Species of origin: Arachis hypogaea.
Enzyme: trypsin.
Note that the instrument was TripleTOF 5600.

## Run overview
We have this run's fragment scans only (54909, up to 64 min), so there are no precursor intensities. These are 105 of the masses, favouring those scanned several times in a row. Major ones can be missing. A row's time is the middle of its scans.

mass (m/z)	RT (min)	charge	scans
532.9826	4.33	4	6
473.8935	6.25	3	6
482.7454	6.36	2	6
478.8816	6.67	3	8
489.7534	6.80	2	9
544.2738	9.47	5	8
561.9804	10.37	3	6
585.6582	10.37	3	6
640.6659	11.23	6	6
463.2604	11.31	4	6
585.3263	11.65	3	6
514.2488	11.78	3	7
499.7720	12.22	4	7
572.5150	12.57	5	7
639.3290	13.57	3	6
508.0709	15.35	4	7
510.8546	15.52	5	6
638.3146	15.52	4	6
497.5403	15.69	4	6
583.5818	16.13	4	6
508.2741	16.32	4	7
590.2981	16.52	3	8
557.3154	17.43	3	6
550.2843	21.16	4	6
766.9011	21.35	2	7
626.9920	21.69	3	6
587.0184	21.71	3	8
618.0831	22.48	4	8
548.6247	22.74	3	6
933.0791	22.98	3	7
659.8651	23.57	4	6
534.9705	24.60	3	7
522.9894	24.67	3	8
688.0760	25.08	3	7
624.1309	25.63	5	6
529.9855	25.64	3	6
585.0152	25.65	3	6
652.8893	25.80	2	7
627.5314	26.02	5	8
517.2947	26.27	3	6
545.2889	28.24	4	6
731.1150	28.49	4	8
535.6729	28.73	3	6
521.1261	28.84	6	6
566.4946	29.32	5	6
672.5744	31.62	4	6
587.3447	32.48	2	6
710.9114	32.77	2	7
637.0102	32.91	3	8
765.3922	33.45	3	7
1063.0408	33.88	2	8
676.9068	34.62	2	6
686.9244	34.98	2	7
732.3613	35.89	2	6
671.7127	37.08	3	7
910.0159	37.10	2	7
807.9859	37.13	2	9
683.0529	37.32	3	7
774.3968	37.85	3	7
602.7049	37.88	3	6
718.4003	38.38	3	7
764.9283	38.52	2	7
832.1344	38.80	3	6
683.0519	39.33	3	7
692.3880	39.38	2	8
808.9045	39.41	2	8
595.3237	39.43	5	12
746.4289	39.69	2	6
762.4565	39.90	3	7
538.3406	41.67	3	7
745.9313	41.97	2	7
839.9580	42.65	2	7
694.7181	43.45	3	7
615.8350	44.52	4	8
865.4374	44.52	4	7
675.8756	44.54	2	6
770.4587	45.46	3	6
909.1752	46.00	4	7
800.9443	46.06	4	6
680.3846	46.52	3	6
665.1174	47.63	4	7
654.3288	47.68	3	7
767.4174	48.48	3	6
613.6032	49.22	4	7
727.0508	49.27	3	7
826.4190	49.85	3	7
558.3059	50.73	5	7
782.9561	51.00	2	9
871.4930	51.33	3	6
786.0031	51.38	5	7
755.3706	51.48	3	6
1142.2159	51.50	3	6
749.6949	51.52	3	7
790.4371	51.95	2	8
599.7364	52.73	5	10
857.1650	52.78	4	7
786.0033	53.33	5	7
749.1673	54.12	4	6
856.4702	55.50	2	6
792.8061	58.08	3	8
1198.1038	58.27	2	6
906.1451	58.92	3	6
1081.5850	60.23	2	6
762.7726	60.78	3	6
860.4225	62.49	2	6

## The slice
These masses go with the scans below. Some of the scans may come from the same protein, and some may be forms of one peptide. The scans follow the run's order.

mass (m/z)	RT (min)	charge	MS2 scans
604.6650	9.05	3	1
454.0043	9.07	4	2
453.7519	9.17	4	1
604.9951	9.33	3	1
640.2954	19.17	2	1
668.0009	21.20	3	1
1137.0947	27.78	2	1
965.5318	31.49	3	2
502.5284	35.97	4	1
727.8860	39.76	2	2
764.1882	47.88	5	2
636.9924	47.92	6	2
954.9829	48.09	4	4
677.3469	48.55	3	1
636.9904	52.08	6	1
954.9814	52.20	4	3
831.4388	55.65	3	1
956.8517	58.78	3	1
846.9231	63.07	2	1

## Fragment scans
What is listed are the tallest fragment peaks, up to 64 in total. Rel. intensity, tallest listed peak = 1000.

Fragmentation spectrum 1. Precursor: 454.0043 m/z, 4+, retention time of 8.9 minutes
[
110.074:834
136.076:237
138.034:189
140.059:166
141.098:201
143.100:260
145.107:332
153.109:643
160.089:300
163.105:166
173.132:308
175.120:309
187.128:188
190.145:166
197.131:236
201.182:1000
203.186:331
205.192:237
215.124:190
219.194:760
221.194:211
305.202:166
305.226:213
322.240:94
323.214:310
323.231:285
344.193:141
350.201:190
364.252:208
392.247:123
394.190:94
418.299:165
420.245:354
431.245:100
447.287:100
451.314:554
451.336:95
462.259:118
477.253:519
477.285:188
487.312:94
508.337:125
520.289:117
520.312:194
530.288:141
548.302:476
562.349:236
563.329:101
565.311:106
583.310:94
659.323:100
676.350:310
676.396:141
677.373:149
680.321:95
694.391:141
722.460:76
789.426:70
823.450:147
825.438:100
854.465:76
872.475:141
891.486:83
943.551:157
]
Peptide call: (itraq8)-DGAQLTVEDQK(itraq8) selected as M+1
Match probability: 99%
From: Protein DCL (Ahy_B06g085979, A0A444YW59)
Fragment ions:
[
110.074:834 unknown
136.076:237 unknown
138.034:189 unknown
140.059:166 unknown
141.098:201 unknown
143.100:260 unknown
145.107:332 unknown
153.109:643 unknown
160.089:300 unknown
163.105:166 unknown
173.132:308 unknown
175.120:309 unknown
187.128:188 unknown
190.145:166 unknown
197.131:236 unknown
201.182:1000 unknown
203.186:331 unknown
205.192:237 unknown
215.124:190 unknown
219.194:760 unknown
221.194:211 unknown
305.202:166 unknown
305.226:213 unknown
322.240:94 unknown
323.214:310 unknown
323.231:285 unknown
344.193:141 unknown
350.201:190 unknown
364.252:208 unknown
392.247:123 a1
394.190:94 unknown
418.299:165 unknown
420.245:354 b1
431.245:100 unknown
447.287:100 unknown
451.314:554 y1
451.336:95 unknown
462.259:118 unknown
477.253:519 b2
477.285:188 unknown
487.312:94 unknown
508.337:125 unknown
520.289:117 unknown
520.312:194 a3
530.288:141 b3-H2O
548.302:476 b3
562.349:236 y2-NH3
563.329:101 unknown
565.311:106 unknown
583.310:94 unknown
659.323:100 b4-NH3
676.350:310 b4
676.396:141 y3-H2O
677.373:149 y3-NH3
680.321:95 unknown
694.391:141 y3
722.460:76 unknown
789.426:70 b5
823.450:147 y4
825.438:100 unknown
854.465:76 unknown
872.475:141 b6-H2O
891.486:83 unknown
943.551:157 unknown
]

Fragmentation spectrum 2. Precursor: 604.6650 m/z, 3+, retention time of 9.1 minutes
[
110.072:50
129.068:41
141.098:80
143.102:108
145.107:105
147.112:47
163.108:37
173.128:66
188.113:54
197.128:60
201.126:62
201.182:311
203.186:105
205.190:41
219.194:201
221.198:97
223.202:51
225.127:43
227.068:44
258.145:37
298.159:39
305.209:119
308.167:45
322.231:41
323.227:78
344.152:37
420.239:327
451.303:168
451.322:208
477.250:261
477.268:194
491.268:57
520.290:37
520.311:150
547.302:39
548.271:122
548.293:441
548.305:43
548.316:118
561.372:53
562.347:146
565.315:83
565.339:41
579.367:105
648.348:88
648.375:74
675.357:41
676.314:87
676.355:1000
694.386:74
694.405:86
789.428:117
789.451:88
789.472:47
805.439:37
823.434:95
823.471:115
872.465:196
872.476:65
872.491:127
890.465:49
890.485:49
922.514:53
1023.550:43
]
Peptide call: (itraq8)-DGAQLTVEDQK(itraq8)
Match probability: 99%
From: Protein DCL (Ahy_B06g085979, A0A444YW59)
Fragment ions:
[
110.072:50 unknown
129.068:41 unknown
141.098:80 unknown
143.102:108 unknown
145.107:105 unknown
147.112:47 unknown
163.108:37 unknown
173.128:66 unknown
188.113:54 unknown
197.128:60 unknown
201.126:62 unknown
201.182:311 unknown
203.186:105 unknown
205.190:41 unknown
219.194:201 unknown
221.198:97 unknown
223.202:51 unknown
225.127:43 unknown
227.068:44 unknown
258.145:37 unknown
298.159:39 unknown
305.209:119 tag ion
308.167:45 unknown
322.231:41 unknown
323.227:78 unknown
344.152:37 unknown
420.239:327 b1
451.303:168 unknown
451.322:208 y1
477.250:261 unknown
477.268:194 b2
491.268:57 unknown
520.290:37 unknown
520.311:150 a3
547.302:39 unknown
548.271:122 unknown
548.293:441 b3
548.305:43 unknown
548.316:118 unknown
561.372:53 unknown
562.347:146 y2-NH3
565.315:83 unknown
565.339:41 unknown
579.367:105 y2
648.348:88 unknown
648.375:74 unknown
675.357:41 unknown
676.314:87 unknown
676.355:1000 b4
694.386:74 unknown
694.405:86 y3
789.428:117 unknown
789.451:88 b5
789.472:47 unknown
805.439:37 y4-H2O
823.434:95 y4
823.471:115 unknown
872.465:196 unknown
872.476:65 b6-H2O
872.491:127 unknown
890.465:49 unknown
890.485:49 b6
922.514:53 y5
1023.550:43 y6
]

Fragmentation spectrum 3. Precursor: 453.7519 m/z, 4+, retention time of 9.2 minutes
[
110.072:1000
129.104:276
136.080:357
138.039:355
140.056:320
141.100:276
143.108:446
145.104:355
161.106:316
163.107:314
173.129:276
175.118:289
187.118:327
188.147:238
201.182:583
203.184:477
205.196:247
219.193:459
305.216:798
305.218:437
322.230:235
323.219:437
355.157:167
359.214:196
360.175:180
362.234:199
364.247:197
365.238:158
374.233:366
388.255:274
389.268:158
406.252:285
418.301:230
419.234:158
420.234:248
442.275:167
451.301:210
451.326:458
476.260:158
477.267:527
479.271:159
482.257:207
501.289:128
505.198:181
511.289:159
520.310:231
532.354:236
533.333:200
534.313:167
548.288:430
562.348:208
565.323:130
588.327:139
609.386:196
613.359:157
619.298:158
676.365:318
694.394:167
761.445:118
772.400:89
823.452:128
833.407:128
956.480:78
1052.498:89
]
Same neutral mass as scan 2, at another charge and at about the same time. Recurring here: that scan's b1, b2, b3, b4, y1, y3 and y4.
Peptide call: (itraq8)-DGAQLTVEDQK(itraq8)
Match probability: 98%
From: Protein DCL (Ahy_B06g085979, A0A444YW59)
Fragment ions:
[
110.072:1000 unknown
129.104:276 unknown
136.080:357 unknown
138.039:355 unknown
140.056:320 unknown
141.100:276 unknown
143.108:446 unknown
145.104:355 unknown
161.106:316 unknown
163.107:314 unknown
173.129:276 unknown
175.118:289 unknown
187.118:327 unknown
188.147:238 unknown
201.182:583 unknown
203.184:477 unknown
205.196:247 unknown
219.193:459 unknown
305.216:798 tag ion
305.218:437 unknown
322.230:235 unknown
323.219:437 unknown
355.157:167 unknown
359.214:196 unknown
360.175:180 unknown
362.234:199 unknown
364.247:197 unknown
365.238:158 unknown
374.233:366 unknown
388.255:274 unknown
389.268:158 unknown
406.252:285 unknown
418.301:230 unknown
419.234:158 unknown
420.234:248 b1
442.275:167 unknown
451.301:210 unknown
451.326:458 y1
476.260:158 unknown
477.267:527 b2
479.271:159 unknown
482.257:207 unknown
501.289:128 unknown
505.198:181 unknown
511.289:159 unknown
520.310:231 a3
532.354:236 unknown
533.333:200 unknown
534.313:167 unknown
548.288:430 b3
562.348:208 y2-NH3
565.323:130 unknown
588.327:139 unknown
609.386:196 unknown
613.359:157 unknown
619.298:158 unknown
676.365:318 b4
694.394:167 y3
761.445:118 unknown
772.400:89 b5-NH3
823.452:128 y4
833.407:128 unknown
956.480:78 unknown
1052.498:89 unknown
]

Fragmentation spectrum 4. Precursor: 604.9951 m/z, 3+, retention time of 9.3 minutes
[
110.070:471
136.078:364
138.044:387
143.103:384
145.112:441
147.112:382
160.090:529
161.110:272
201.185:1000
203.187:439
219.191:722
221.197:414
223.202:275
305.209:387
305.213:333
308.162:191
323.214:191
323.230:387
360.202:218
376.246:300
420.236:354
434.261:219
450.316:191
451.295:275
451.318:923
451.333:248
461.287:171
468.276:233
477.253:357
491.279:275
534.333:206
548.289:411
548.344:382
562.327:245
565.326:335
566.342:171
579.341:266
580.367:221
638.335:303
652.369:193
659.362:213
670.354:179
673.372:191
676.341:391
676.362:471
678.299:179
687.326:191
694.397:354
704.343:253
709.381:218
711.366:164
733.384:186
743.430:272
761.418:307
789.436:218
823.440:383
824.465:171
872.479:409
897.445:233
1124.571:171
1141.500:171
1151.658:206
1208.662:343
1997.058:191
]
Peptide call: (itraq8)-DGAQLTVEDQK(itraq8) selected as M+1
Match probability: 98%
From: Protein DCL (Ahy_B06g085979, A0A444YW59)
Fragment ions:
[
110.070:471 unknown
136.078:364 unknown
138.044:387 unknown
143.103:384 unknown
145.112:441 unknown
147.112:382 unknown
160.090:529 unknown
161.110:272 unknown
201.185:1000 unknown
203.187:439 unknown
219.191:722 unknown
221.197:414 unknown
223.202:275 unknown
305.209:387 tag ion
305.213:333 unknown
308.162:191 unknown
323.214:191 unknown
323.230:387 unknown
360.202:218 unknown
376.246:300 unknown
420.236:354 b1
434.261:219 unknown
450.316:191 unknown
451.295:275 unknown
451.318:923 y1
451.333:248 unknown
461.287:171 unknown
468.276:233 unknown
477.253:357 b2
491.279:275 unknown
534.333:206 unknown
548.289:411 b3
548.344:382 unknown
562.327:245 unknown
565.326:335 unknown
566.342:171 unknown
579.341:266 unknown
580.367:221 unknown
638.335:303 unknown
652.369:193 unknown
659.362:213 y9-H2O²⁺
670.354:179 unknown
673.372:191 unknown
676.341:391 unknown
676.362:471 b4
678.299:179 unknown
687.326:191 unknown
694.397:354 y3
704.343:253 unknown
709.381:218 unknown
711.366:164 unknown
733.384:186 unknown
743.430:272 unknown
761.418:307 unknown
789.436:218 b5
823.440:383 y4
824.465:171 unknown
872.479:409 b6-H2O
897.445:233 unknown
1124.571:171 unknown
1141.500:171 unknown
1151.658:206 unknown
1208.662:343 unknown
1997.058:191 unknown
]

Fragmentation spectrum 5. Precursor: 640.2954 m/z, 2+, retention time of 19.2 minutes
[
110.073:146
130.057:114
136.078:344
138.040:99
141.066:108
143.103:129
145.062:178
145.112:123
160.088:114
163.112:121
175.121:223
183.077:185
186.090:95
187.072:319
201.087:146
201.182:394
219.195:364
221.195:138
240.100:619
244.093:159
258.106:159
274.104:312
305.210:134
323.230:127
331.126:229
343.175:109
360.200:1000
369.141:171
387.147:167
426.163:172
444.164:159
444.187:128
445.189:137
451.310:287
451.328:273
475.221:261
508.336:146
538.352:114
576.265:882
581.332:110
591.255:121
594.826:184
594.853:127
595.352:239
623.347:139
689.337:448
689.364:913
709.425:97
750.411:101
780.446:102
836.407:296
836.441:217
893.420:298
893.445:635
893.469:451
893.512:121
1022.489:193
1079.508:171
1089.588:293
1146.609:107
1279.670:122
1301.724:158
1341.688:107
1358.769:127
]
Peptide call: (ac)-ASGEGFLTDGQR
Match probability: 99%
From: MI domain-containing protein (Ahy_B01g054119, A0A445ATC1)
Fragment ions:
[
110.073:146 unknown
130.057:114 unknown
136.078:344 unknown
138.040:99 unknown
141.066:108 unknown
143.103:129 unknown
145.062:178 SG internal
145.112:123 unknown
160.088:114 unknown
163.112:121 unknown
175.121:223 y1
183.077:185 b2-H2O
186.090:95 unknown
187.072:319 GE internal
201.087:146 b2
201.182:394 unknown
219.195:364 unknown
221.195:138 unknown
240.100:619 b3-H2O
244.093:159 GEG internal
258.106:159 b3
274.104:312 SGE internal
305.210:134 unknown
323.230:127 unknown
331.126:229 SGEG internal
343.175:109 y3-NH3
360.200:1000 y3
369.141:171 b4-H2O
387.147:167 b4
426.163:172 b5-H2O
444.164:159 b5
444.187:128 unknown
445.189:137 unknown
451.310:287 unknown
451.328:273 unknown
475.221:261 y4
508.336:146 unknown
538.352:114 unknown
576.265:882 y5
581.332:110 unknown
591.255:121 unknown
594.826:184 unknown
594.853:127 unknown
595.352:239 unknown
623.347:139 unknown
689.337:448 unknown
689.364:913 y6
709.425:97 unknown
750.411:101 unknown
780.446:102 unknown
836.407:296 unknown
836.441:217 y7
893.420:298 unknown
893.445:635 y8
893.469:451 unknown
893.512:121 unknown
1022.489:193 y9
1079.508:171 y10
1089.588:293 unknown
1146.609:107 unknown
1279.670:122 unknown
1301.724:158 unknown
1341.688:107 unknown
1358.769:127 unknown
]

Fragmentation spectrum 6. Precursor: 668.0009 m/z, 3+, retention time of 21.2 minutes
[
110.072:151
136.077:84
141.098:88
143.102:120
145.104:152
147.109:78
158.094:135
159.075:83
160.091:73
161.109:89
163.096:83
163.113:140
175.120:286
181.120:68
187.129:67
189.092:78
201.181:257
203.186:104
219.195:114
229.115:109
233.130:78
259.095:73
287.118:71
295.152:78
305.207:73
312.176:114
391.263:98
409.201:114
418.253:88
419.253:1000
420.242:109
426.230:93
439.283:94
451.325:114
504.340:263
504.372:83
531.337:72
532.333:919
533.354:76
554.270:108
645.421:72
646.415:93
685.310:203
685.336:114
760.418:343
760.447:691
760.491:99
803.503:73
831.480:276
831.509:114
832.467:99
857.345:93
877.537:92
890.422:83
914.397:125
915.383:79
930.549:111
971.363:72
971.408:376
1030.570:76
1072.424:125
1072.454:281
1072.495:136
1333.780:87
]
Peptide call: (itraq8)-NIIDAVTGGGDMQNHR
Match probability: 99%
From: Lipoxygenase (LOX7_G2, A0A0D4CI32)
Fragment ions:
[
110.072:151 Imm-H
136.077:84 unknown
141.098:88 unknown
143.102:120 unknown
145.104:152 unknown
147.109:78 unknown
158.094:135 y1-NH3
159.075:83 TG internal
160.091:73 unknown
161.109:89 unknown
163.096:83 unknown
163.113:140 unknown
175.120:286 y1
181.120:68 unknown
187.129:67 unknown
189.092:78 unknown
201.181:257 unknown
203.186:104 unknown
219.195:114 unknown
229.115:109 ID internal
233.130:78 unknown
259.095:73 unknown
287.118:71 unknown
295.152:78 y2-NH3
305.207:73 unknown
312.176:114 y2
391.263:98 a1
409.201:114 unknown
418.253:88 unknown
419.253:1000 b1
420.242:109 unknown
426.230:93 unknown
439.283:94 unknown
451.325:114 unknown
504.340:263 a2
504.372:83 unknown
531.337:72 unknown
532.333:919 b2
533.354:76 unknown
554.270:108 y4
645.421:72 b3
646.415:93 unknown
685.310:203 y5
685.336:114 unknown
760.418:343 unknown
760.447:691 b4
760.491:99 unknown
803.503:73 unknown
831.480:276 b5
831.509:114 unknown
832.467:99 unknown
857.345:93 unknown
877.537:92 unknown
890.422:83 unknown
914.397:125 y8
915.383:79 unknown
930.549:111 b6
971.363:72 unknown
971.408:376 y9
1030.570:76 unknown
1072.424:125 unknown
1072.454:281 y10
1072.495:136 unknown
1333.780:87 unknown
]

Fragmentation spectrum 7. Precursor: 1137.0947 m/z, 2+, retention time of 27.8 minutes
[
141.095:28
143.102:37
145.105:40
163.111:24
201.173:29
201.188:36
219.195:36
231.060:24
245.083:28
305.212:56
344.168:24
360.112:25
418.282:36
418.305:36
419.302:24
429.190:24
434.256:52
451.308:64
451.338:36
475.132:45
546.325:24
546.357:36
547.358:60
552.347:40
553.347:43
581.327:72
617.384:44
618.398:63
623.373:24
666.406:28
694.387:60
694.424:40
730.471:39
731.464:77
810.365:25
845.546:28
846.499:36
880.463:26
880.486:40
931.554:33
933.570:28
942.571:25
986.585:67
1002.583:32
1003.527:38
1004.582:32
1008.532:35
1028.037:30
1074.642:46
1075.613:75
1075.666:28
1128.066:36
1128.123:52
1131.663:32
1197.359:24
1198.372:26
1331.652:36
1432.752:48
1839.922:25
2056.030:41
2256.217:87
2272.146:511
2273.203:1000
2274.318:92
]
Peptide call: (itraq8)-EFLWQEGHTAFATK(itraq8)
Match probability: 90%
From: proline--tRNA ligase (Ahy_B06g080798, A0A444YJ19)
Fragment ions:
[
141.095:28 unknown
143.102:37 unknown
145.105:40 unknown
163.111:24 unknown
201.173:29 unknown
201.188:36 unknown
219.195:36 unknown
231.060:24 unknown
245.083:28 unknown
305.212:56 tag ion
344.168:24 unknown
360.112:25 unknown
418.282:36 unknown
418.305:36 unknown
419.302:24 unknown
429.190:24 unknown
434.256:52 b1
451.308:64 unknown
451.338:36 unknown
475.132:45 unknown
546.325:24 unknown
546.357:36 unknown
547.358:60 unknown
552.347:40 unknown
553.347:43 unknown
581.327:72 b2
617.384:44 unknown
618.398:63 unknown
623.373:24 unknown
666.406:28 a3
694.387:60 unknown
694.424:40 unknown
730.471:39 unknown
731.464:77 unknown
810.365:25 unknown
845.546:28 unknown
846.499:36 unknown
880.463:26 unknown
880.486:40 b4
931.554:33 unknown
933.570:28 unknown
942.571:25 y6
986.585:67 unknown
1002.583:32 unknown
1003.527:38 unknown
1004.582:32 unknown
1008.532:35 b5
1028.037:30 unknown
1074.642:46 unknown
1075.613:75 unknown
1075.666:28 unknown
1128.066:36 unknown
1128.123:52 p-H2O²⁺
1131.663:32 unknown
1197.359:24 unknown
1198.372:26 unknown
1331.652:36 b8
1432.752:48 unknown
1839.922:25 unknown
2056.030:41 unknown
2256.217:87 unknown
2272.146:511 unknown
2273.203:1000 unknown
2274.318:92 unknown
]

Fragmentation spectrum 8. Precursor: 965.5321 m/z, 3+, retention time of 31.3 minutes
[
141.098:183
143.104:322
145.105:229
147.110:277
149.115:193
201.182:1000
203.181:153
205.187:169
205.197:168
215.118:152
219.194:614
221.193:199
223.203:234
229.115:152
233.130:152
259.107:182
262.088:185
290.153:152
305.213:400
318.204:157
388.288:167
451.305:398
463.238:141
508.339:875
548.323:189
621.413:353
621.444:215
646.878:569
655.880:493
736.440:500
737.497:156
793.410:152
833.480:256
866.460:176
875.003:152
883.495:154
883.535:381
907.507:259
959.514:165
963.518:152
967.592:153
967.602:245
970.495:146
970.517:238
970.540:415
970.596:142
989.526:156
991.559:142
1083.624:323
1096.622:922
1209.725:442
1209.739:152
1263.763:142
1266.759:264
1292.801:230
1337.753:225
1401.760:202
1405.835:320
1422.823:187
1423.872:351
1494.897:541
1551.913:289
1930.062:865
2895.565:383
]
Peptide call: (itraq8)-AIEELK(itraq8)MEQEESRM(ox)LK(itraq8) selected as M+2
Match probability: 15%
Not ruled out: (itraq8)-AIEELK(itraq8)MEQEESRM(ox)IK(itraq8) selected as M+2, 15%; (itraq8)-TAC(cam)SYMK(itraq8)VK(itraq8)FEEGK(itraq8), 10%
From: NAB domain-containing protein (Ahy_A05g024948, A0A445D774), if the peptide is right
Fragment ions for the first candidate:
[
141.098:183 unknown
143.104:322 unknown
145.105:229 unknown
147.110:277 unknown
149.115:193 unknown
201.182:1000 unknown
203.181:153 unknown
205.187:169 unknown
205.197:168 unknown
215.118:152 unknown
219.194:614 unknown
221.193:199 unknown
223.203:234 unknown
229.115:152 unknown
233.130:152 unknown
259.107:182 unknown
262.088:185 unknown
290.153:152 unknown
305.213:400 tag ion
318.204:157 unknown
388.288:167 unknown
451.305:398 unknown
463.238:141 unknown
508.339:875 unknown
548.323:189 unknown
621.413:353 unknown
621.444:215 unknown
646.878:569 unknown
655.880:493 unknown
736.440:500 unknown
737.497:156 unknown
793.410:152 unknown
833.480:256 unknown
866.460:176 unknown
875.003:152 unknown
883.495:154 unknown
883.535:381 unknown
907.507:259 unknown
959.514:165 unknown
963.518:152 unknown
967.592:153 unknown
967.602:245 unknown
970.495:146 unknown
970.517:238 unknown
970.540:415 unknown
970.596:142 unknown
989.526:156 unknown
991.559:142 unknown
1083.624:323 y6
1096.622:922 unknown
1209.725:442 unknown
1209.739:152 unknown
1263.763:142 unknown
1266.759:264 unknown
1292.801:230 b6
1337.753:225 unknown
1401.760:202 unknown
1405.835:320 b7-H2O
1422.823:187 unknown
1423.872:351 b7
1494.897:541 unknown
1551.913:289 unknown
1930.062:865 unknown
2895.565:383 unknown
]

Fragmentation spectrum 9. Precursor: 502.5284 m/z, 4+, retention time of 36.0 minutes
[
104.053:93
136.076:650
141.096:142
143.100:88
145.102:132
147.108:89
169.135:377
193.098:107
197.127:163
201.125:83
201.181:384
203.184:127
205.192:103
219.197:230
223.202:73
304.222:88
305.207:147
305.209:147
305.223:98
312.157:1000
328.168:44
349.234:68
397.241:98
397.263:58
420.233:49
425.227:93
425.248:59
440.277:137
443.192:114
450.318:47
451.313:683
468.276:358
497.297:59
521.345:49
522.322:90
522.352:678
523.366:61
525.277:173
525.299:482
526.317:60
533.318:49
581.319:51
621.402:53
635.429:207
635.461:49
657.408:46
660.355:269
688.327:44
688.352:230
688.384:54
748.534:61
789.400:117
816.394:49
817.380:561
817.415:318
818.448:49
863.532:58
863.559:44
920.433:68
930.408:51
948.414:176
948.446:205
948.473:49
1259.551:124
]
Peptide call: (itraq8)-YGYEMPVDILAK(itraq8)
Match probability: 99%
From: Proteasome subunit alpha type (Ahy_A01g004655, A0A445ANY1)
Fragment ions:
[
104.053:93 Imm-M
136.076:650 Imm-Y
141.096:142 unknown
143.100:88 unknown
145.102:132 unknown
147.108:89 unknown
169.135:377 PV-CO internal
193.098:107 unknown
197.127:163 PV internal
201.125:83 unknown
201.181:384 unknown
203.184:127 unknown
205.192:103 unknown
219.197:230 unknown
223.202:73 unknown
304.222:88 unknown
305.207:147 unknown
305.209:147 unknown
305.223:98 unknown
312.157:1000 PVD internal
328.168:44 MPV internal
349.234:68 unknown
397.241:98 unknown
397.263:58 unknown
420.233:49 unknown
425.227:93 unknown
425.248:59 unknown
440.277:137 a1
443.192:114 unknown
450.318:47 unknown
451.313:683 y1
468.276:358 b1
497.297:59 a2
521.345:49 unknown
522.322:90 unknown
522.352:678 y2
523.366:61 unknown
525.277:173 unknown
525.299:482 b2
526.317:60 unknown
533.318:49 unknown
581.319:51 unknown
621.402:53 unknown
635.429:207 y3
635.461:49 unknown
657.408:46 unknown
660.355:269 a3
688.327:44 unknown
688.352:230 b3
688.384:54 unknown
748.534:61 y4
789.400:117 unknown
816.394:49 unknown
817.380:561 unknown
817.415:318 b4
818.448:49 unknown
863.532:58 unknown
863.559:44 y5
920.433:68 unknown
930.408:51 unknown
948.414:176 unknown
948.446:205 b5
948.473:49 unknown
1259.551:124 unknown
]

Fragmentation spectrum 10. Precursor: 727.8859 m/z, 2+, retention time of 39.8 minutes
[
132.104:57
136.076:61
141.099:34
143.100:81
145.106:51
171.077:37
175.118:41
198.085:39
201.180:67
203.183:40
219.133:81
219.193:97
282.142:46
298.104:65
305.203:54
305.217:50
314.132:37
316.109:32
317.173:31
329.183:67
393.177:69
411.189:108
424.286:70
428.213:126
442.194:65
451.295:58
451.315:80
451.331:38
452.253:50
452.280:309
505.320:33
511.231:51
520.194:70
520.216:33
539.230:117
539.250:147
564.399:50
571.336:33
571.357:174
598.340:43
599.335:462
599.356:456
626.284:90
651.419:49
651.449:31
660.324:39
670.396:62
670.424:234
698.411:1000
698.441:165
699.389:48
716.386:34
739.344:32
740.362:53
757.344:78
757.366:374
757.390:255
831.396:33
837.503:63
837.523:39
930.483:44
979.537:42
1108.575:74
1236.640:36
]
Peptide call: (itraq8)-FFVPPSEQSL
Match probability: 99%
From: Cupin type-1 domain-containing protein (Ahy_A06g027766, A0A445CPR7) (or a close relative)
Fragment ions:
[
132.104:57 y1
136.076:61 unknown
141.099:34 unknown
143.100:81 unknown
145.106:51 unknown
171.077:37 unknown
175.118:41 unknown
198.085:39 unknown
201.180:67 unknown
203.183:40 unknown
219.133:81 y2
219.193:97 unknown
282.142:46 PPS internal
298.104:65 unknown
305.203:54 unknown
305.217:50 unknown
314.132:37 PSE internal
316.109:32 unknown
317.173:31 unknown
329.183:67 y3-H2O
393.177:69 unknown
411.189:108 unknown
424.286:70 a1
428.213:126 unknown
442.194:65 PSEQ internal
451.295:58 unknown
451.315:80 unknown
451.331:38 unknown
452.253:50 unknown
452.280:309 b1
505.320:33 unknown
511.231:51 unknown
520.194:70 unknown
520.216:33 unknown
539.230:117 unknown
539.250:147 unknown
564.399:50 unknown
571.336:33 unknown
571.357:174 a2
598.340:43 unknown
599.335:462 unknown
599.356:456 b2
626.284:90 unknown
651.419:49 unknown
651.449:31 unknown
660.324:39 y6
670.396:62 unknown
670.424:234 a3
698.411:1000 b3
698.441:165 unknown
699.389:48 unknown
716.386:34 unknown
739.344:32 y7-H2O
740.362:53 unknown
757.344:78 unknown
757.366:374 y7
757.390:255 unknown
831.396:33 unknown
837.503:63 unknown
837.523:39 unknown
930.483:44 unknown
979.537:42 b6
1108.575:74 b7
1236.640:36 b8
]

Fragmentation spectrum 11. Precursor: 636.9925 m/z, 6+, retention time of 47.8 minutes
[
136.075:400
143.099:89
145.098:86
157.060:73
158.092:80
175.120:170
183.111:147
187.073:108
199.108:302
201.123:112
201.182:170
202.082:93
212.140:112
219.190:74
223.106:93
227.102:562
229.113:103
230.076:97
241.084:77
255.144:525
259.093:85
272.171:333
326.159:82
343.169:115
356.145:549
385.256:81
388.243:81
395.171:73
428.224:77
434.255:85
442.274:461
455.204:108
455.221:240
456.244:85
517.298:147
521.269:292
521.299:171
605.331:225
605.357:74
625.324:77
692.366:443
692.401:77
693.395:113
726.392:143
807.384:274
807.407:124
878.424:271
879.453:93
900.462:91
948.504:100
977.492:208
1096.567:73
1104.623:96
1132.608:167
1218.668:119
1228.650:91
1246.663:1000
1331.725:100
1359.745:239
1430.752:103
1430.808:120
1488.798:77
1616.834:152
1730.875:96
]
Peptide call: (itraq8)-TDSRPSIANLAGENSIIDNLPEEVVAN(deam)SYGLPR
Match probability: 99%
From: Cupin type-1 domain-containing protein (Ahy_A06g027766, A0A445CPR7)
Fragment ions:
[
136.075:400 Imm-Y
143.099:89 unknown
145.098:86 unknown
157.060:73 unknown
158.092:80 y1-NH3
175.120:170 y1
183.111:147 SI-H2O internal
187.073:108 unknown
199.108:302 PE-CO internal
201.123:112 SI internal
201.182:170 unknown
202.082:93 NS internal
212.140:112 unknown
219.190:74 unknown
223.106:93 unknown
227.102:562 PE internal
229.113:103 unknown
230.076:97 DN internal
241.084:77 unknown
255.144:525 y2-NH3
259.093:85 EE internal
272.171:333 y2
326.159:82 unknown
343.169:115 unknown
356.145:549 PEE internal
385.256:81 y3
388.243:81 unknown
395.171:73 unknown
428.224:77 SRPS internal
434.255:85 unknown
442.274:461 y4
455.204:108 unknown
455.221:240 unknown
456.244:85 IIDN internal
517.298:147 unknown
521.269:292 unknown
521.299:171 unknown
605.331:225 y5
605.357:74 unknown
625.324:77 unknown
692.366:443 y6
692.401:77 unknown
693.395:113 unknown
726.392:143 unknown
807.384:274 unknown
807.407:124 y7
878.424:271 y8
879.453:93 unknown
900.462:91 b15-H2O²⁺
948.504:100 b6
977.492:208 y9
1096.567:73 unknown
1104.623:96 a8
1132.608:167 b8
1218.668:119 a9
1228.650:91 b9-H2O
1246.663:1000 b9
1331.725:100 unknown
1359.745:239 b10
1430.752:103 unknown
1430.808:120 b11
1488.798:77 unknown
1616.834:152 b13
1730.875:96 b14
]

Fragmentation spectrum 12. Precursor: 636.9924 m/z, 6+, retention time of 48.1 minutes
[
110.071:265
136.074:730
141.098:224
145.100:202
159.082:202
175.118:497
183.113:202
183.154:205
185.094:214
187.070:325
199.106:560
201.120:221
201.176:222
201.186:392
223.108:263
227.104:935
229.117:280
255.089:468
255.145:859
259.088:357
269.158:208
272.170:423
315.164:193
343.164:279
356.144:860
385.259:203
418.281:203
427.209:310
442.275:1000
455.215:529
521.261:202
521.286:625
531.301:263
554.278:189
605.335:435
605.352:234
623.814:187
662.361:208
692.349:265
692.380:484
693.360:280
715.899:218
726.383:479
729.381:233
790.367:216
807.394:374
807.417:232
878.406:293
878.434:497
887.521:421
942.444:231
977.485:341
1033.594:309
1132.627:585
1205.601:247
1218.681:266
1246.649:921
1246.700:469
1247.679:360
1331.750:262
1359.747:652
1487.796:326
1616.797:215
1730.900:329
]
Same precursor as scan 11 and at about the same time. The peaks in common include scan 11's y1, y2, y3, y4, y5, y6, y7 and y8.
Peptide call: (itraq8)-TDSRPSIANLAGENSIIDNLPEEVVAN(deam)SYGLPR
Match probability: 90%
From: Cupin type-1 domain-containing protein (Ahy_A06g027766, A0A445CPR7)
Fragment ions:
[
110.071:265 unknown
136.074:730 Imm-Y
141.098:224 unknown
145.100:202 unknown
159.082:202 unknown
175.118:497 y1
183.113:202 unknown
183.154:205 unknown
185.094:214 unknown
187.070:325 GE internal
199.106:560 PE-CO internal
201.120:221 unknown
201.176:222 unknown
201.186:392 unknown
223.108:263 unknown
227.104:935 PE internal
229.117:280 ID internal
255.089:468 unknown
255.145:859 y2-NH3
259.088:357 unknown
269.158:208 unknown
272.170:423 y2
315.164:193 NSI internal
343.164:279 unknown
356.144:860 PEE internal
385.259:203 y3
418.281:203 unknown
427.209:310 unknown
442.275:1000 y4
455.215:529 PEEV internal
521.261:202 unknown
521.286:625 b2
531.301:263 b7²⁺
554.278:189 PEEVV internal
605.335:435 y5
605.352:234 unknown
623.814:187 unknown
662.361:208 unknown
692.349:265 unknown
692.380:484 y6
693.360:280 unknown
715.899:218 b11²⁺
726.383:479 unknown
729.381:233 unknown
790.367:216 y7-NH3
807.394:374 y7
807.417:232 unknown
878.406:293 unknown
878.434:497 y8
887.521:421 unknown
942.444:231 unknown
977.485:341 unknown
1033.594:309 unknown
1132.627:585 b8
1205.601:247 y11
1218.681:266 unknown
1246.649:921 b9
1246.700:469 unknown
1247.679:360 unknown
1331.750:262 a10
1359.747:652 b10
1487.796:326 b12
1616.797:215 unknown
1730.900:329 b14
]

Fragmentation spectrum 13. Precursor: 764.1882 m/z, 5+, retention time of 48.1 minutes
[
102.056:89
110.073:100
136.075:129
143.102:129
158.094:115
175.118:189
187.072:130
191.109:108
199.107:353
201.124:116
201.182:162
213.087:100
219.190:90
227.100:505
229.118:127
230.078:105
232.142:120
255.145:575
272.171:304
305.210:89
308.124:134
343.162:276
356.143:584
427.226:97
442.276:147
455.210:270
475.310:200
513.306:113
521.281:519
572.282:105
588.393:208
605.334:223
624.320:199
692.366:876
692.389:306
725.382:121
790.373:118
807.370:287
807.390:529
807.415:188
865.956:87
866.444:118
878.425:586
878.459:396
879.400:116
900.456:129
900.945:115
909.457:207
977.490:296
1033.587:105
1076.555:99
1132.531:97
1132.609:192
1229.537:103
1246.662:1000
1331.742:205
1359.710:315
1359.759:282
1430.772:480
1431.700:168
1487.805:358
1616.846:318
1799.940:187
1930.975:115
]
The same neutral mass as scan 12, in a different charge state and at about the same time. Recurring here: that scan's b12, y1, y2, y4, y5, y6, y7 and y8.
Peptide call: (itraq8)-TDSRPSIANLAGENSIIDNLPEEVVAN(deam)SYGLPR
Match probability: 99%
From: Cupin type-1 domain-containing protein (Ahy_A06g027766, A0A445CPR7)
Fragment ions:
[
102.056:89 unknown
110.073:100 unknown
136.075:129 Imm-Y
143.102:129 unknown
158.094:115 y1-NH3
175.118:189 y1
187.072:130 unknown
191.109:108 unknown
199.107:353 PE-CO internal
201.124:116 unknown
201.182:162 unknown
213.087:100 unknown
219.190:90 unknown
227.100:505 PE internal
229.118:127 ID internal
230.078:105 unknown
232.142:120 unknown
255.145:575 y2-NH3
272.171:304 y2
305.210:89 tag ion
308.124:134 SYG internal
343.162:276 unknown
356.143:584 PEE internal
427.226:97 unknown
442.276:147 y4
455.210:270 PEEV internal
475.310:200 unknown
513.306:113 unknown
521.281:519 b2
572.282:105 unknown
588.393:208 unknown
605.334:223 y5
624.320:199 unknown
692.366:876 y6
692.389:306 unknown
725.382:121 unknown
790.373:118 y7-NH3
807.370:287 unknown
807.390:529 y7
807.415:188 unknown
865.956:87 b14²⁺
866.444:118 unknown
878.425:586 y8
878.459:396 unknown
879.400:116 unknown
900.456:129 b15-H2O²⁺
900.945:115 b15-NH3²⁺
909.457:207 b15²⁺
977.490:296 y9
1033.587:105 unknown
1076.555:99 y10
1132.531:97 unknown
1132.609:192 b8
1229.537:103 unknown
1246.662:1000 b9
1331.742:205 a10
1359.710:315 unknown
1359.759:282 b10
1430.772:480 b11
1431.700:168 y13
1487.805:358 b12
1616.846:318 b13
1799.940:187 b15-H2O
1930.975:115 b16
]

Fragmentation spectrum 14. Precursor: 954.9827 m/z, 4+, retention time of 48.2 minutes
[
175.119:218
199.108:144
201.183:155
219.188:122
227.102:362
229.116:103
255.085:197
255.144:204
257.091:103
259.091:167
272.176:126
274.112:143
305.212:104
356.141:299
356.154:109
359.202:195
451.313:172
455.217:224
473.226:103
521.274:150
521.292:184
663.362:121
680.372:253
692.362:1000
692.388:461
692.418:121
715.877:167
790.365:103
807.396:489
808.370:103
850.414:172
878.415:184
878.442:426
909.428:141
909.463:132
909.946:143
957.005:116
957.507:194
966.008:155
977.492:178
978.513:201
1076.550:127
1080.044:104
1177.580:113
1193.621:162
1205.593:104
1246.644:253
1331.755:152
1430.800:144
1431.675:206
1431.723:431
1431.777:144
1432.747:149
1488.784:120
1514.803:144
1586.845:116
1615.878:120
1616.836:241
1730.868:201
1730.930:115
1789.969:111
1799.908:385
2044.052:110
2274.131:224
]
Same neutral mass as scan 13, at another charge and at about the same time. The peaks in common include scan 13's y1, y2, y6, y7, y8, y9, y10 and y13.
Peptide call: (itraq8)-TDSRPSIANLAGENSIIDNLPEEVVAN(deam)SYGLPR
Match probability: 90%
From: Cupin type-1 domain-containing protein (Ahy_A06g027766, A0A445CPR7)
Fragment ions:
[
175.119:218 y1
199.108:144 PE-CO internal
201.183:155 unknown
219.188:122 unknown
227.102:362 PE internal
229.116:103 ID internal
255.085:197 unknown
255.144:204 y2-NH3
257.091:103 unknown
259.091:167 EE internal
272.176:126 y2
274.112:143 unknown
305.212:104 tag ion
356.141:299 PEE internal
356.154:109 unknown
359.202:195 unknown
451.313:172 unknown
455.217:224 unknown
473.226:103 unknown
521.274:150 unknown
521.292:184 b2
663.362:121 unknown
680.372:253 b10²⁺
692.362:1000 y6
692.388:461 unknown
692.418:121 unknown
715.877:167 unknown
790.365:103 y7-NH3
807.396:489 y7
808.370:103 unknown
850.414:172 unknown
878.415:184 y16-H2O²⁺
878.442:426 y8
909.428:141 unknown
909.463:132 b15²⁺
909.946:143 unknown
957.005:116 b16-H2O²⁺
957.507:194 b16-NH3²⁺
966.008:155 b16²⁺
977.492:178 y9
978.513:201 unknown
1076.550:127 y10
1080.044:104 b18²⁺
1177.580:113 unknown
1193.621:162 b20²⁺
1205.593:104 y11
1246.644:253 b9
1331.755:152 unknown
1430.800:144 b11
1431.675:206 unknown
1431.723:431 y13
1431.777:144 unknown
1432.747:149 unknown
1488.784:120 unknown
1514.803:144 unknown
1586.845:116 unknown
1615.878:120 unknown
1616.836:241 b13
1730.868:201 b14
1730.930:115 unknown
1789.969:111 unknown
1799.908:385 b15-H2O
2044.052:110 b17
2274.131:224 unknown
]

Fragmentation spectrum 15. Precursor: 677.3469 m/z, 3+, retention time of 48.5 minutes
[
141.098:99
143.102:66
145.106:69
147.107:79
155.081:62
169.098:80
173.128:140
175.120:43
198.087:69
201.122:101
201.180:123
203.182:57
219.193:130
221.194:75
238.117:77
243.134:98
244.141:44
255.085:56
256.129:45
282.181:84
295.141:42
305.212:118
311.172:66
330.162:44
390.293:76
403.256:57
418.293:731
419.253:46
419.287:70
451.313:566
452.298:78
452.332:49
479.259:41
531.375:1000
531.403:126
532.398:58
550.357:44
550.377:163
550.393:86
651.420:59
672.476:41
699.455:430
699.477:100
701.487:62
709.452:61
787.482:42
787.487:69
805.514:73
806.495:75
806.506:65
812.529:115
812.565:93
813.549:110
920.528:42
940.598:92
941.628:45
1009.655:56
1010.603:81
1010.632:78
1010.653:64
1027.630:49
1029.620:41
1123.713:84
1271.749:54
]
Peptide call: none found

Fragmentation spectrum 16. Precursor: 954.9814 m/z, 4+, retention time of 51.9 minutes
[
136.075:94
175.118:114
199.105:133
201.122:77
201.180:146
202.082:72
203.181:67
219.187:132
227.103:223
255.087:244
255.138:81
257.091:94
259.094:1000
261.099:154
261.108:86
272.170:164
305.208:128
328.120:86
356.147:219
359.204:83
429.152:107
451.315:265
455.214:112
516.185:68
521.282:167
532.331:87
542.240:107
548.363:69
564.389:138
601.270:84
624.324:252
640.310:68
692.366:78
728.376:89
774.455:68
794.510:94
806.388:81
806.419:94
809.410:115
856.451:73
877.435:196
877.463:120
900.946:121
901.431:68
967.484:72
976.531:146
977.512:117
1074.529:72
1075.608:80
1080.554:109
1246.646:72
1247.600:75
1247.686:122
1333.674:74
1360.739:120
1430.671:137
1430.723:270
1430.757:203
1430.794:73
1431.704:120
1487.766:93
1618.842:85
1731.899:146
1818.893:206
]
Same precursor as scan 14, but 4 min later. A modification may sit on another residue here, which would move the fragments between the two sites. Shared peaks include that scan's b2, y1, y2 and y6.
Peptide call: (itraq8)-TDSRPSIAN(deam)LAGENSIIDNLPEEVVANSYGLPR
Match probability: 85%
From: Cupin type-1 domain-containing protein (Ahy_A06g027766, A0A445CPR7)
Fragment ions:
[
136.075:94 Imm-Y
175.118:114 y1
199.105:133 unknown
201.122:77 unknown
201.180:146 unknown
202.082:72 unknown
203.181:67 unknown
219.187:132 unknown
227.103:223 unknown
255.087:244 unknown
255.138:81 unknown
257.091:94 unknown
259.094:1000 unknown
261.099:154 unknown
261.108:86 unknown
272.170:164 y2
305.208:128 unknown
328.120:86 unknown
356.147:219 PEE internal
359.204:83 unknown
429.152:107 unknown
451.315:265 unknown
455.214:112 PEEV internal
516.185:68 unknown
521.282:167 b2
532.331:87 unknown
542.240:107 unknown
548.363:69 unknown
564.389:138 unknown
601.270:84 unknown
624.324:252 b9²⁺
640.310:68 unknown
692.366:78 y6
728.376:89 unknown
774.455:68 unknown
794.510:94 unknown
806.388:81 unknown
806.419:94 y7
809.410:115 b13²⁺
856.451:73 unknown
877.435:196 unknown
877.463:120 y8
900.946:121 b15-H2O²⁺
901.431:68 b15-NH3²⁺
967.484:72 unknown
976.531:146 y9
977.512:117 unknown
1074.529:72 unknown
1075.608:80 y10
1080.554:109 b18²⁺
1246.646:72 unknown
1247.600:75 unknown
1247.686:122 unknown
1333.674:74 y12
1360.739:120 b10
1430.671:137 unknown
1430.723:270 y13
1430.757:203 unknown
1430.794:73 unknown
1431.704:120 unknown
1487.766:93 unknown
1618.842:85 unknown
1731.899:146 b14
1818.893:206 b15
]

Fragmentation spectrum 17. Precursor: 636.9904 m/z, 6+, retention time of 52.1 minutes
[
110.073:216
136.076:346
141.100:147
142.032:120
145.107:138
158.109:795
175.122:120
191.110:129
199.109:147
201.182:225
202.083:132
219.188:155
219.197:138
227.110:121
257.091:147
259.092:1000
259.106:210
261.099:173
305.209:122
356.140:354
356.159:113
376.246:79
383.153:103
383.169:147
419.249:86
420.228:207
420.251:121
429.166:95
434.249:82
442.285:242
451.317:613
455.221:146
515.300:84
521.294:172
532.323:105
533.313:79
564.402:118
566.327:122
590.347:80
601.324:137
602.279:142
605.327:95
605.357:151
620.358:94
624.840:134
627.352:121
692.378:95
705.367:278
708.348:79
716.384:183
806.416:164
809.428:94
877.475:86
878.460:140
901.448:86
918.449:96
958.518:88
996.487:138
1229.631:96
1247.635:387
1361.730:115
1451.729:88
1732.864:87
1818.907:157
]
The same neutral mass as scan 16, at another charge and at about the same time. The peaks in common include that scan's b2, b13²⁺, b15, y1, y6, y7 and y8.
Peptide call: (itraq8)-TDSRPSIAN(deam)LAGENSIIDNLPEEVVANSYGLPR
Match probability: 65%
From: Cupin type-1 domain-containing protein (Ahy_A06g027766, A0A445CPR7), if the peptide is right
Fragment ions:
[
110.073:216 unknown
136.076:346 Imm-Y
141.100:147 unknown
142.032:120 unknown
145.107:138 unknown
158.109:795 unknown
175.122:120 y1
191.110:129 unknown
199.109:147 unknown
201.182:225 unknown
202.083:132 unknown
219.188:155 unknown
219.197:138 unknown
227.110:121 unknown
257.091:147 unknown
259.092:1000 unknown
259.106:210 unknown
261.099:173 unknown
305.209:122 unknown
356.140:354 unknown
356.159:113 unknown
376.246:79 unknown
383.153:103 unknown
383.169:147 unknown
419.249:86 unknown
420.228:207 unknown
420.251:121 unknown
429.166:95 unknown
434.249:82 unknown
442.285:242 y4
451.317:613 unknown
455.221:146 unknown
515.300:84 unknown
521.294:172 b2
532.323:105 unknown
533.313:79 unknown
564.402:118 unknown
566.327:122 unknown
590.347:80 unknown
601.324:137 unknown
602.279:142 unknown
605.327:95 unknown
605.357:151 unknown
620.358:94 unknown
624.840:134 unknown
627.352:121 unknown
692.378:95 y6
705.367:278 unknown
708.348:79 unknown
716.384:183 b11²⁺
806.416:164 y7
809.428:94 b13²⁺
877.475:86 y8
878.460:140 unknown
901.448:86 b15-NH3²⁺
918.449:96 unknown
958.518:88 y9-H2O
996.487:138 unknown
1229.631:96 b9-H2O
1247.635:387 b9
1361.730:115 unknown
1451.729:88 unknown
1732.864:87 unknown
1818.907:157 b15
]

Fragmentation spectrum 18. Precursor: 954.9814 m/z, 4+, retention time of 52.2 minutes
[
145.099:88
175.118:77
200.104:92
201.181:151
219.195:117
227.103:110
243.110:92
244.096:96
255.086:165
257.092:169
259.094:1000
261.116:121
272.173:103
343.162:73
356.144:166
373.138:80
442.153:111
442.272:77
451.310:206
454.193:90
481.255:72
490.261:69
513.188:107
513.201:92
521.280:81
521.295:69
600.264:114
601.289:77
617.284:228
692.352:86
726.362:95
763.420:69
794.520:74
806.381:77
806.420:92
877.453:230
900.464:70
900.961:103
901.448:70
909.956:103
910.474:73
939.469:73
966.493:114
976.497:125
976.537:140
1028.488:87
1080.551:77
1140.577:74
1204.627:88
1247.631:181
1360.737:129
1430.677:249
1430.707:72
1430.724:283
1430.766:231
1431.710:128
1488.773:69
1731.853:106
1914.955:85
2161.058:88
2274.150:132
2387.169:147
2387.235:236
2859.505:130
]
Same precursor as scan 16 and at about the same time. The peaks in common include that scan's b10, b18²⁺, y1, y2, y7, y8, y9 and y13.
Peptide call: (itraq8)-TDSRPSIAN(deam)LAGENSIIDNLPEEVVANSYGLPR
Match probability: 90%
From: Cupin type-1 domain-containing protein (Ahy_A06g027766, A0A445CPR7)
Fragment ions:
[
145.099:88 unknown
175.118:77 y1
200.104:92 unknown
201.181:151 unknown
219.195:117 unknown
227.103:110 unknown
243.110:92 unknown
244.096:96 unknown
255.086:165 unknown
257.092:169 unknown
259.094:1000 unknown
261.116:121 unknown
272.173:103 y2
343.162:73 IDN internal
356.144:166 PEE internal
373.138:80 unknown
442.153:111 unknown
442.272:77 y4
451.310:206 unknown
454.193:90 unknown
481.255:72 unknown
490.261:69 unknown
513.188:107 unknown
513.201:92 unknown
521.280:81 b2
521.295:69 unknown
600.264:114 unknown
601.289:77 unknown
617.284:228 unknown
692.352:86 unknown
726.362:95 unknown
763.420:69 unknown
794.520:74 unknown
806.381:77 unknown
806.420:92 y7
877.453:230 y8
900.464:70 unknown
900.961:103 b15-H2O²⁺
901.448:70 b15-NH3²⁺
909.956:103 b15²⁺
910.474:73 unknown
939.469:73 unknown
966.493:114 b16²⁺
976.497:125 unknown
976.537:140 y9
1028.488:87 unknown
1080.551:77 b18²⁺
1140.577:74 unknown
1204.627:88 y11
1247.631:181 b9
1360.737:129 b10
1430.677:249 unknown
1430.707:72 unknown
1430.724:283 y13
1430.766:231 unknown
1431.710:128 unknown
1488.773:69 b12
1731.853:106 b14
1914.955:85 b16-NH3
2161.058:88 unknown
2274.150:132 b19
2387.169:147 unknown
2387.235:236 b20
2859.505:130 unknown
]

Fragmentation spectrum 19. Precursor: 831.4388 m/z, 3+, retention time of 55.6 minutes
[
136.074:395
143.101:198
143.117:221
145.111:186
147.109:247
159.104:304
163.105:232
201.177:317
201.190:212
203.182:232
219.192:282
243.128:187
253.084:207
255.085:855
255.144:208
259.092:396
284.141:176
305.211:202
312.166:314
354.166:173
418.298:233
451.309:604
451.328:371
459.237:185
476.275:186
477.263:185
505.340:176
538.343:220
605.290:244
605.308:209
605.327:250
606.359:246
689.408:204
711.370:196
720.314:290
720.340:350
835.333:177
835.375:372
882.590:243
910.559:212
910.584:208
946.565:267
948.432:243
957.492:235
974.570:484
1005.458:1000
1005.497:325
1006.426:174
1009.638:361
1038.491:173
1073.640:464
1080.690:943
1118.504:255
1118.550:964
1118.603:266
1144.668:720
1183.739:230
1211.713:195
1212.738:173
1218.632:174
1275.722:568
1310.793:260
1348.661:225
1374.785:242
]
Peptide call: (itraq8)-M(ox)RPLGVVAMVLGIDDEFGPR
Match probability: 50%
Not ruled out: (itraq8)-MRP(ox)LGVVAMVLGIDDEFGPR, 40%
From: Proteasome subunit alpha type (Ahy_A01g004655, A0A445ANY1)
Fragment ions for the first candidate:
[
136.074:395 unknown
143.101:198 unknown
143.117:221 unknown
145.111:186 unknown
147.109:247 unknown
159.104:304 unknown
163.105:232 unknown
201.177:317 unknown
201.190:212 unknown
203.182:232 unknown
219.192:282 unknown
243.128:187 unknown
253.084:207 unknown
255.085:855 unknown
255.144:208 y2-NH3
259.092:396 unknown
284.141:176 unknown
305.211:202 tag ion
312.166:314 y3-NH3
354.166:173 unknown
418.298:233 unknown
451.309:604 unknown
451.328:371 unknown
459.237:185 y4-NH3
476.275:186 unknown
477.263:185 unknown
505.340:176 unknown
538.343:220 unknown
605.290:244 unknown
605.308:209 y5
605.327:250 unknown
606.359:246 unknown
689.408:204 unknown
711.370:196 unknown
720.314:290 unknown
720.340:350 y6
835.333:177 unknown
835.375:372 unknown
882.590:243 unknown
910.559:212 unknown
910.584:208 unknown
946.565:267 unknown
948.432:243 y8
957.492:235 unknown
974.570:484 b6
1005.458:1000 y9
1005.497:325 unknown
1006.426:174 unknown
1009.638:361 b7-CH4SO
1038.491:173 unknown
1073.640:464 b7
1080.690:943 unknown
1118.504:255 unknown
1118.550:964 y10
1118.603:266 unknown
1144.668:720 b8
1183.739:230 unknown
1211.713:195 b9-CH4SO
1212.738:173 unknown
1218.632:174 unknown
1275.722:568 b9
1310.793:260 b10-CH4SO
1348.661:225 y12
1374.785:242 b10
]

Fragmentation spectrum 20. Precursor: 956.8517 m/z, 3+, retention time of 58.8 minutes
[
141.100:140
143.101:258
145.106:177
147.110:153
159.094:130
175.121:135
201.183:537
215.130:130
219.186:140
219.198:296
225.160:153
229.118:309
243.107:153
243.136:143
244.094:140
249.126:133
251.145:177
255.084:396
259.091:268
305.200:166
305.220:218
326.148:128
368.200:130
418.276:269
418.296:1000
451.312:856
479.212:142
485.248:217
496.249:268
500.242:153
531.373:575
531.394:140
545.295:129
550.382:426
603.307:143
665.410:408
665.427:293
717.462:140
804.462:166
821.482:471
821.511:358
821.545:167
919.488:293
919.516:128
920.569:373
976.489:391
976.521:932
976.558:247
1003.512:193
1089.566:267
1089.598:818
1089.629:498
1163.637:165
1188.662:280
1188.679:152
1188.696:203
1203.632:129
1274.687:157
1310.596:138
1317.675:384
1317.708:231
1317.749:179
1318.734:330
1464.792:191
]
Peptide call: (itraq8)-IIGESDGIVEFLQNEVGVDVK(itraq8)
Match probability: 99%
From: K Homology domain-containing protein (Ahy_A08g037993, A0A445BSJ2)
Fragment ions:
[
141.100:140 unknown
143.101:258 unknown
145.106:177 unknown
147.110:153 unknown
159.094:130 unknown
175.121:135 unknown
201.183:537 unknown
215.130:130 unknown
219.186:140 unknown
219.198:296 unknown
225.160:153 unknown
229.118:309 unknown
243.107:153 unknown
243.136:143 unknown
244.094:140 unknown
249.126:133 unknown
251.145:177 unknown
255.084:396 unknown
259.091:268 unknown
305.200:166 unknown
305.220:218 unknown
326.148:128 unknown
368.200:130 unknown
418.276:269 unknown
418.296:1000 b1
451.312:856 y1
479.212:142 unknown
485.248:217 unknown
496.249:268 unknown
500.242:153 unknown
531.373:575 b2
531.394:140 unknown
545.295:129 unknown
550.382:426 y2
603.307:143 unknown
665.410:408 y3
665.427:293 unknown
717.462:140 unknown
804.462:166 b5
821.482:471 unknown
821.511:358 y5
821.545:167 unknown
919.488:293 unknown
919.516:128 b6
920.569:373 y6
976.489:391 unknown
976.521:932 b7
976.558:247 unknown
1003.512:193 unknown
1089.566:267 unknown
1089.598:818 b8
1089.629:498 unknown
1163.637:165 y8
1188.662:280 unknown
1188.679:152 b9
1188.696:203 unknown
1203.632:129 unknown
1274.687:157 y9-NH3
1310.596:138 unknown
1317.675:384 unknown
1317.708:231 b10
1317.749:179 unknown
1318.734:330 unknown
1464.792:191 b11
]

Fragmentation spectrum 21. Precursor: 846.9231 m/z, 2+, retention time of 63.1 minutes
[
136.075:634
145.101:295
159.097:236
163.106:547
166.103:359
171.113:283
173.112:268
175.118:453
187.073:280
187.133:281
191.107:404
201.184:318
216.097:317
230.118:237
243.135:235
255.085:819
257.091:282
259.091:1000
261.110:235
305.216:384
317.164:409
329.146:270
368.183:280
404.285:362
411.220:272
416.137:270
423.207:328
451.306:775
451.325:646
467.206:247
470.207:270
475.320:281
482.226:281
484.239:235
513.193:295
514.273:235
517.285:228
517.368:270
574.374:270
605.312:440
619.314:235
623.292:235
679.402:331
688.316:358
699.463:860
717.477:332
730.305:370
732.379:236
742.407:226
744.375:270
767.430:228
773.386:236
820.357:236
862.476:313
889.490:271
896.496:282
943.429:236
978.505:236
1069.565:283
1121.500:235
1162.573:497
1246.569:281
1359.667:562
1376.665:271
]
Peptide call: no reliable match

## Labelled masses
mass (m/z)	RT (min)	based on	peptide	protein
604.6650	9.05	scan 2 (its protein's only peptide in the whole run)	(itraq8)-DGAQLTVEDQK(itraq8)	Protein DCL (A0A444YW59) (rests on one peptide)
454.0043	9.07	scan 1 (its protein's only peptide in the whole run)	(itraq8)-DGAQLTVEDQK(itraq8) selected as M+1	Protein DCL (A0A444YW59) (rests on one peptide)
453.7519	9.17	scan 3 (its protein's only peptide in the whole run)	(itraq8)-DGAQLTVEDQK(itraq8)	Protein DCL (A0A444YW59) (rests on one peptide)
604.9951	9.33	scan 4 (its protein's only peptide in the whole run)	(itraq8)-DGAQLTVEDQK(itraq8) selected as M+1	Protein DCL (A0A444YW59) (rests on one peptide)
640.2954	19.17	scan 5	(ac)-ASGEGFLTDGQR	MI domain-containing protein (A0A445ATC1)
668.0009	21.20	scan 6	(itraq8)-NIIDAVTGGGDMQNHR	Lipoxygenase (A0A0D4CI32)
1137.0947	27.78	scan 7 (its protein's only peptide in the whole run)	(itraq8)-EFLWQEGHTAFATK(itraq8)	proline--tRNA ligase (A0A444YJ19) (rests on one peptide)
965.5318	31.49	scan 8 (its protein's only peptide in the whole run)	(itraq8)-AIEELK(itraq8)MEQEESRM(ox)LK(itraq8) selected as M+2 (only a guess)	NAB domain-containing protein (A0A445D774), if the peptide is right (rests on one peptide)
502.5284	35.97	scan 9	(itraq8)-YGYEMPVDILAK(itraq8)	Proteasome subunit alpha type (A0A445ANY1)
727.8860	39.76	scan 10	(itraq8)-FFVPPSEQSL	Cupin type-1 domain-containing protein (A0A445CPR7) (or a close relative)
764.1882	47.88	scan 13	(itraq8)-TDSRPSIANLAGENSIIDNLPEEVVAN(deam)SYGLPR	Cupin type-1 domain-containing protein (A0A445CPR7)
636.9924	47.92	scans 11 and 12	(itraq8)-TDSRPSIANLAGENSIIDNLPEEVVAN(deam)SYGLPR	Cupin type-1 domain-containing protein (A0A445CPR7)
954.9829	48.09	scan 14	(itraq8)-TDSRPSIANLAGENSIIDNLPEEVVAN(deam)SYGLPR	Cupin type-1 domain-containing protein (A0A445CPR7)
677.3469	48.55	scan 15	unknown	-
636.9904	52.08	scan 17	(itraq8)-TDSRPSIAN(deam)LAGENSIIDNLPEEVVANSYGLPR (uncertain)	Cupin type-1 domain-containing protein (A0A445CPR7), if the peptide is right
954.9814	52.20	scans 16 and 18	(itraq8)-TDSRPSIAN(deam)LAGENSIIDNLPEEVVANSYGLPR	Cupin type-1 domain-containing protein (A0A445CPR7)
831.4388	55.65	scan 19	(itraq8)-M(ox)RPLGVVAMVLGIDDEFGPR (site uncertain)	Proteasome subunit alpha type (A0A445ANY1)
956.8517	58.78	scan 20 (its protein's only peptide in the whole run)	(itraq8)-IIGESDGIVEFLQNEVGVDVK(itraq8)	K Homology domain-containing protein (A0A445BSJ2) (rests on one peptide)
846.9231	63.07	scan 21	unknown	-

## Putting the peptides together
- Scans 9 and 19: 2 peptides of Proteasome subunit alpha type (Ahy_A01g004655, A0A445ANY1). These scans cover residues 105-116 and 131-150 of its 246 residues.
- Scans 10, 11, 12, 13, 14, 16 and 18: 2 peptides of Cupin type-1 domain-containing protein (Ahy_A06g027766, A0A445CPR7). These scans cover residues 469-501 and 515-524 of its 528 residues. 1 of the peptides could also come from a close relative. Scan 17 may belong here too.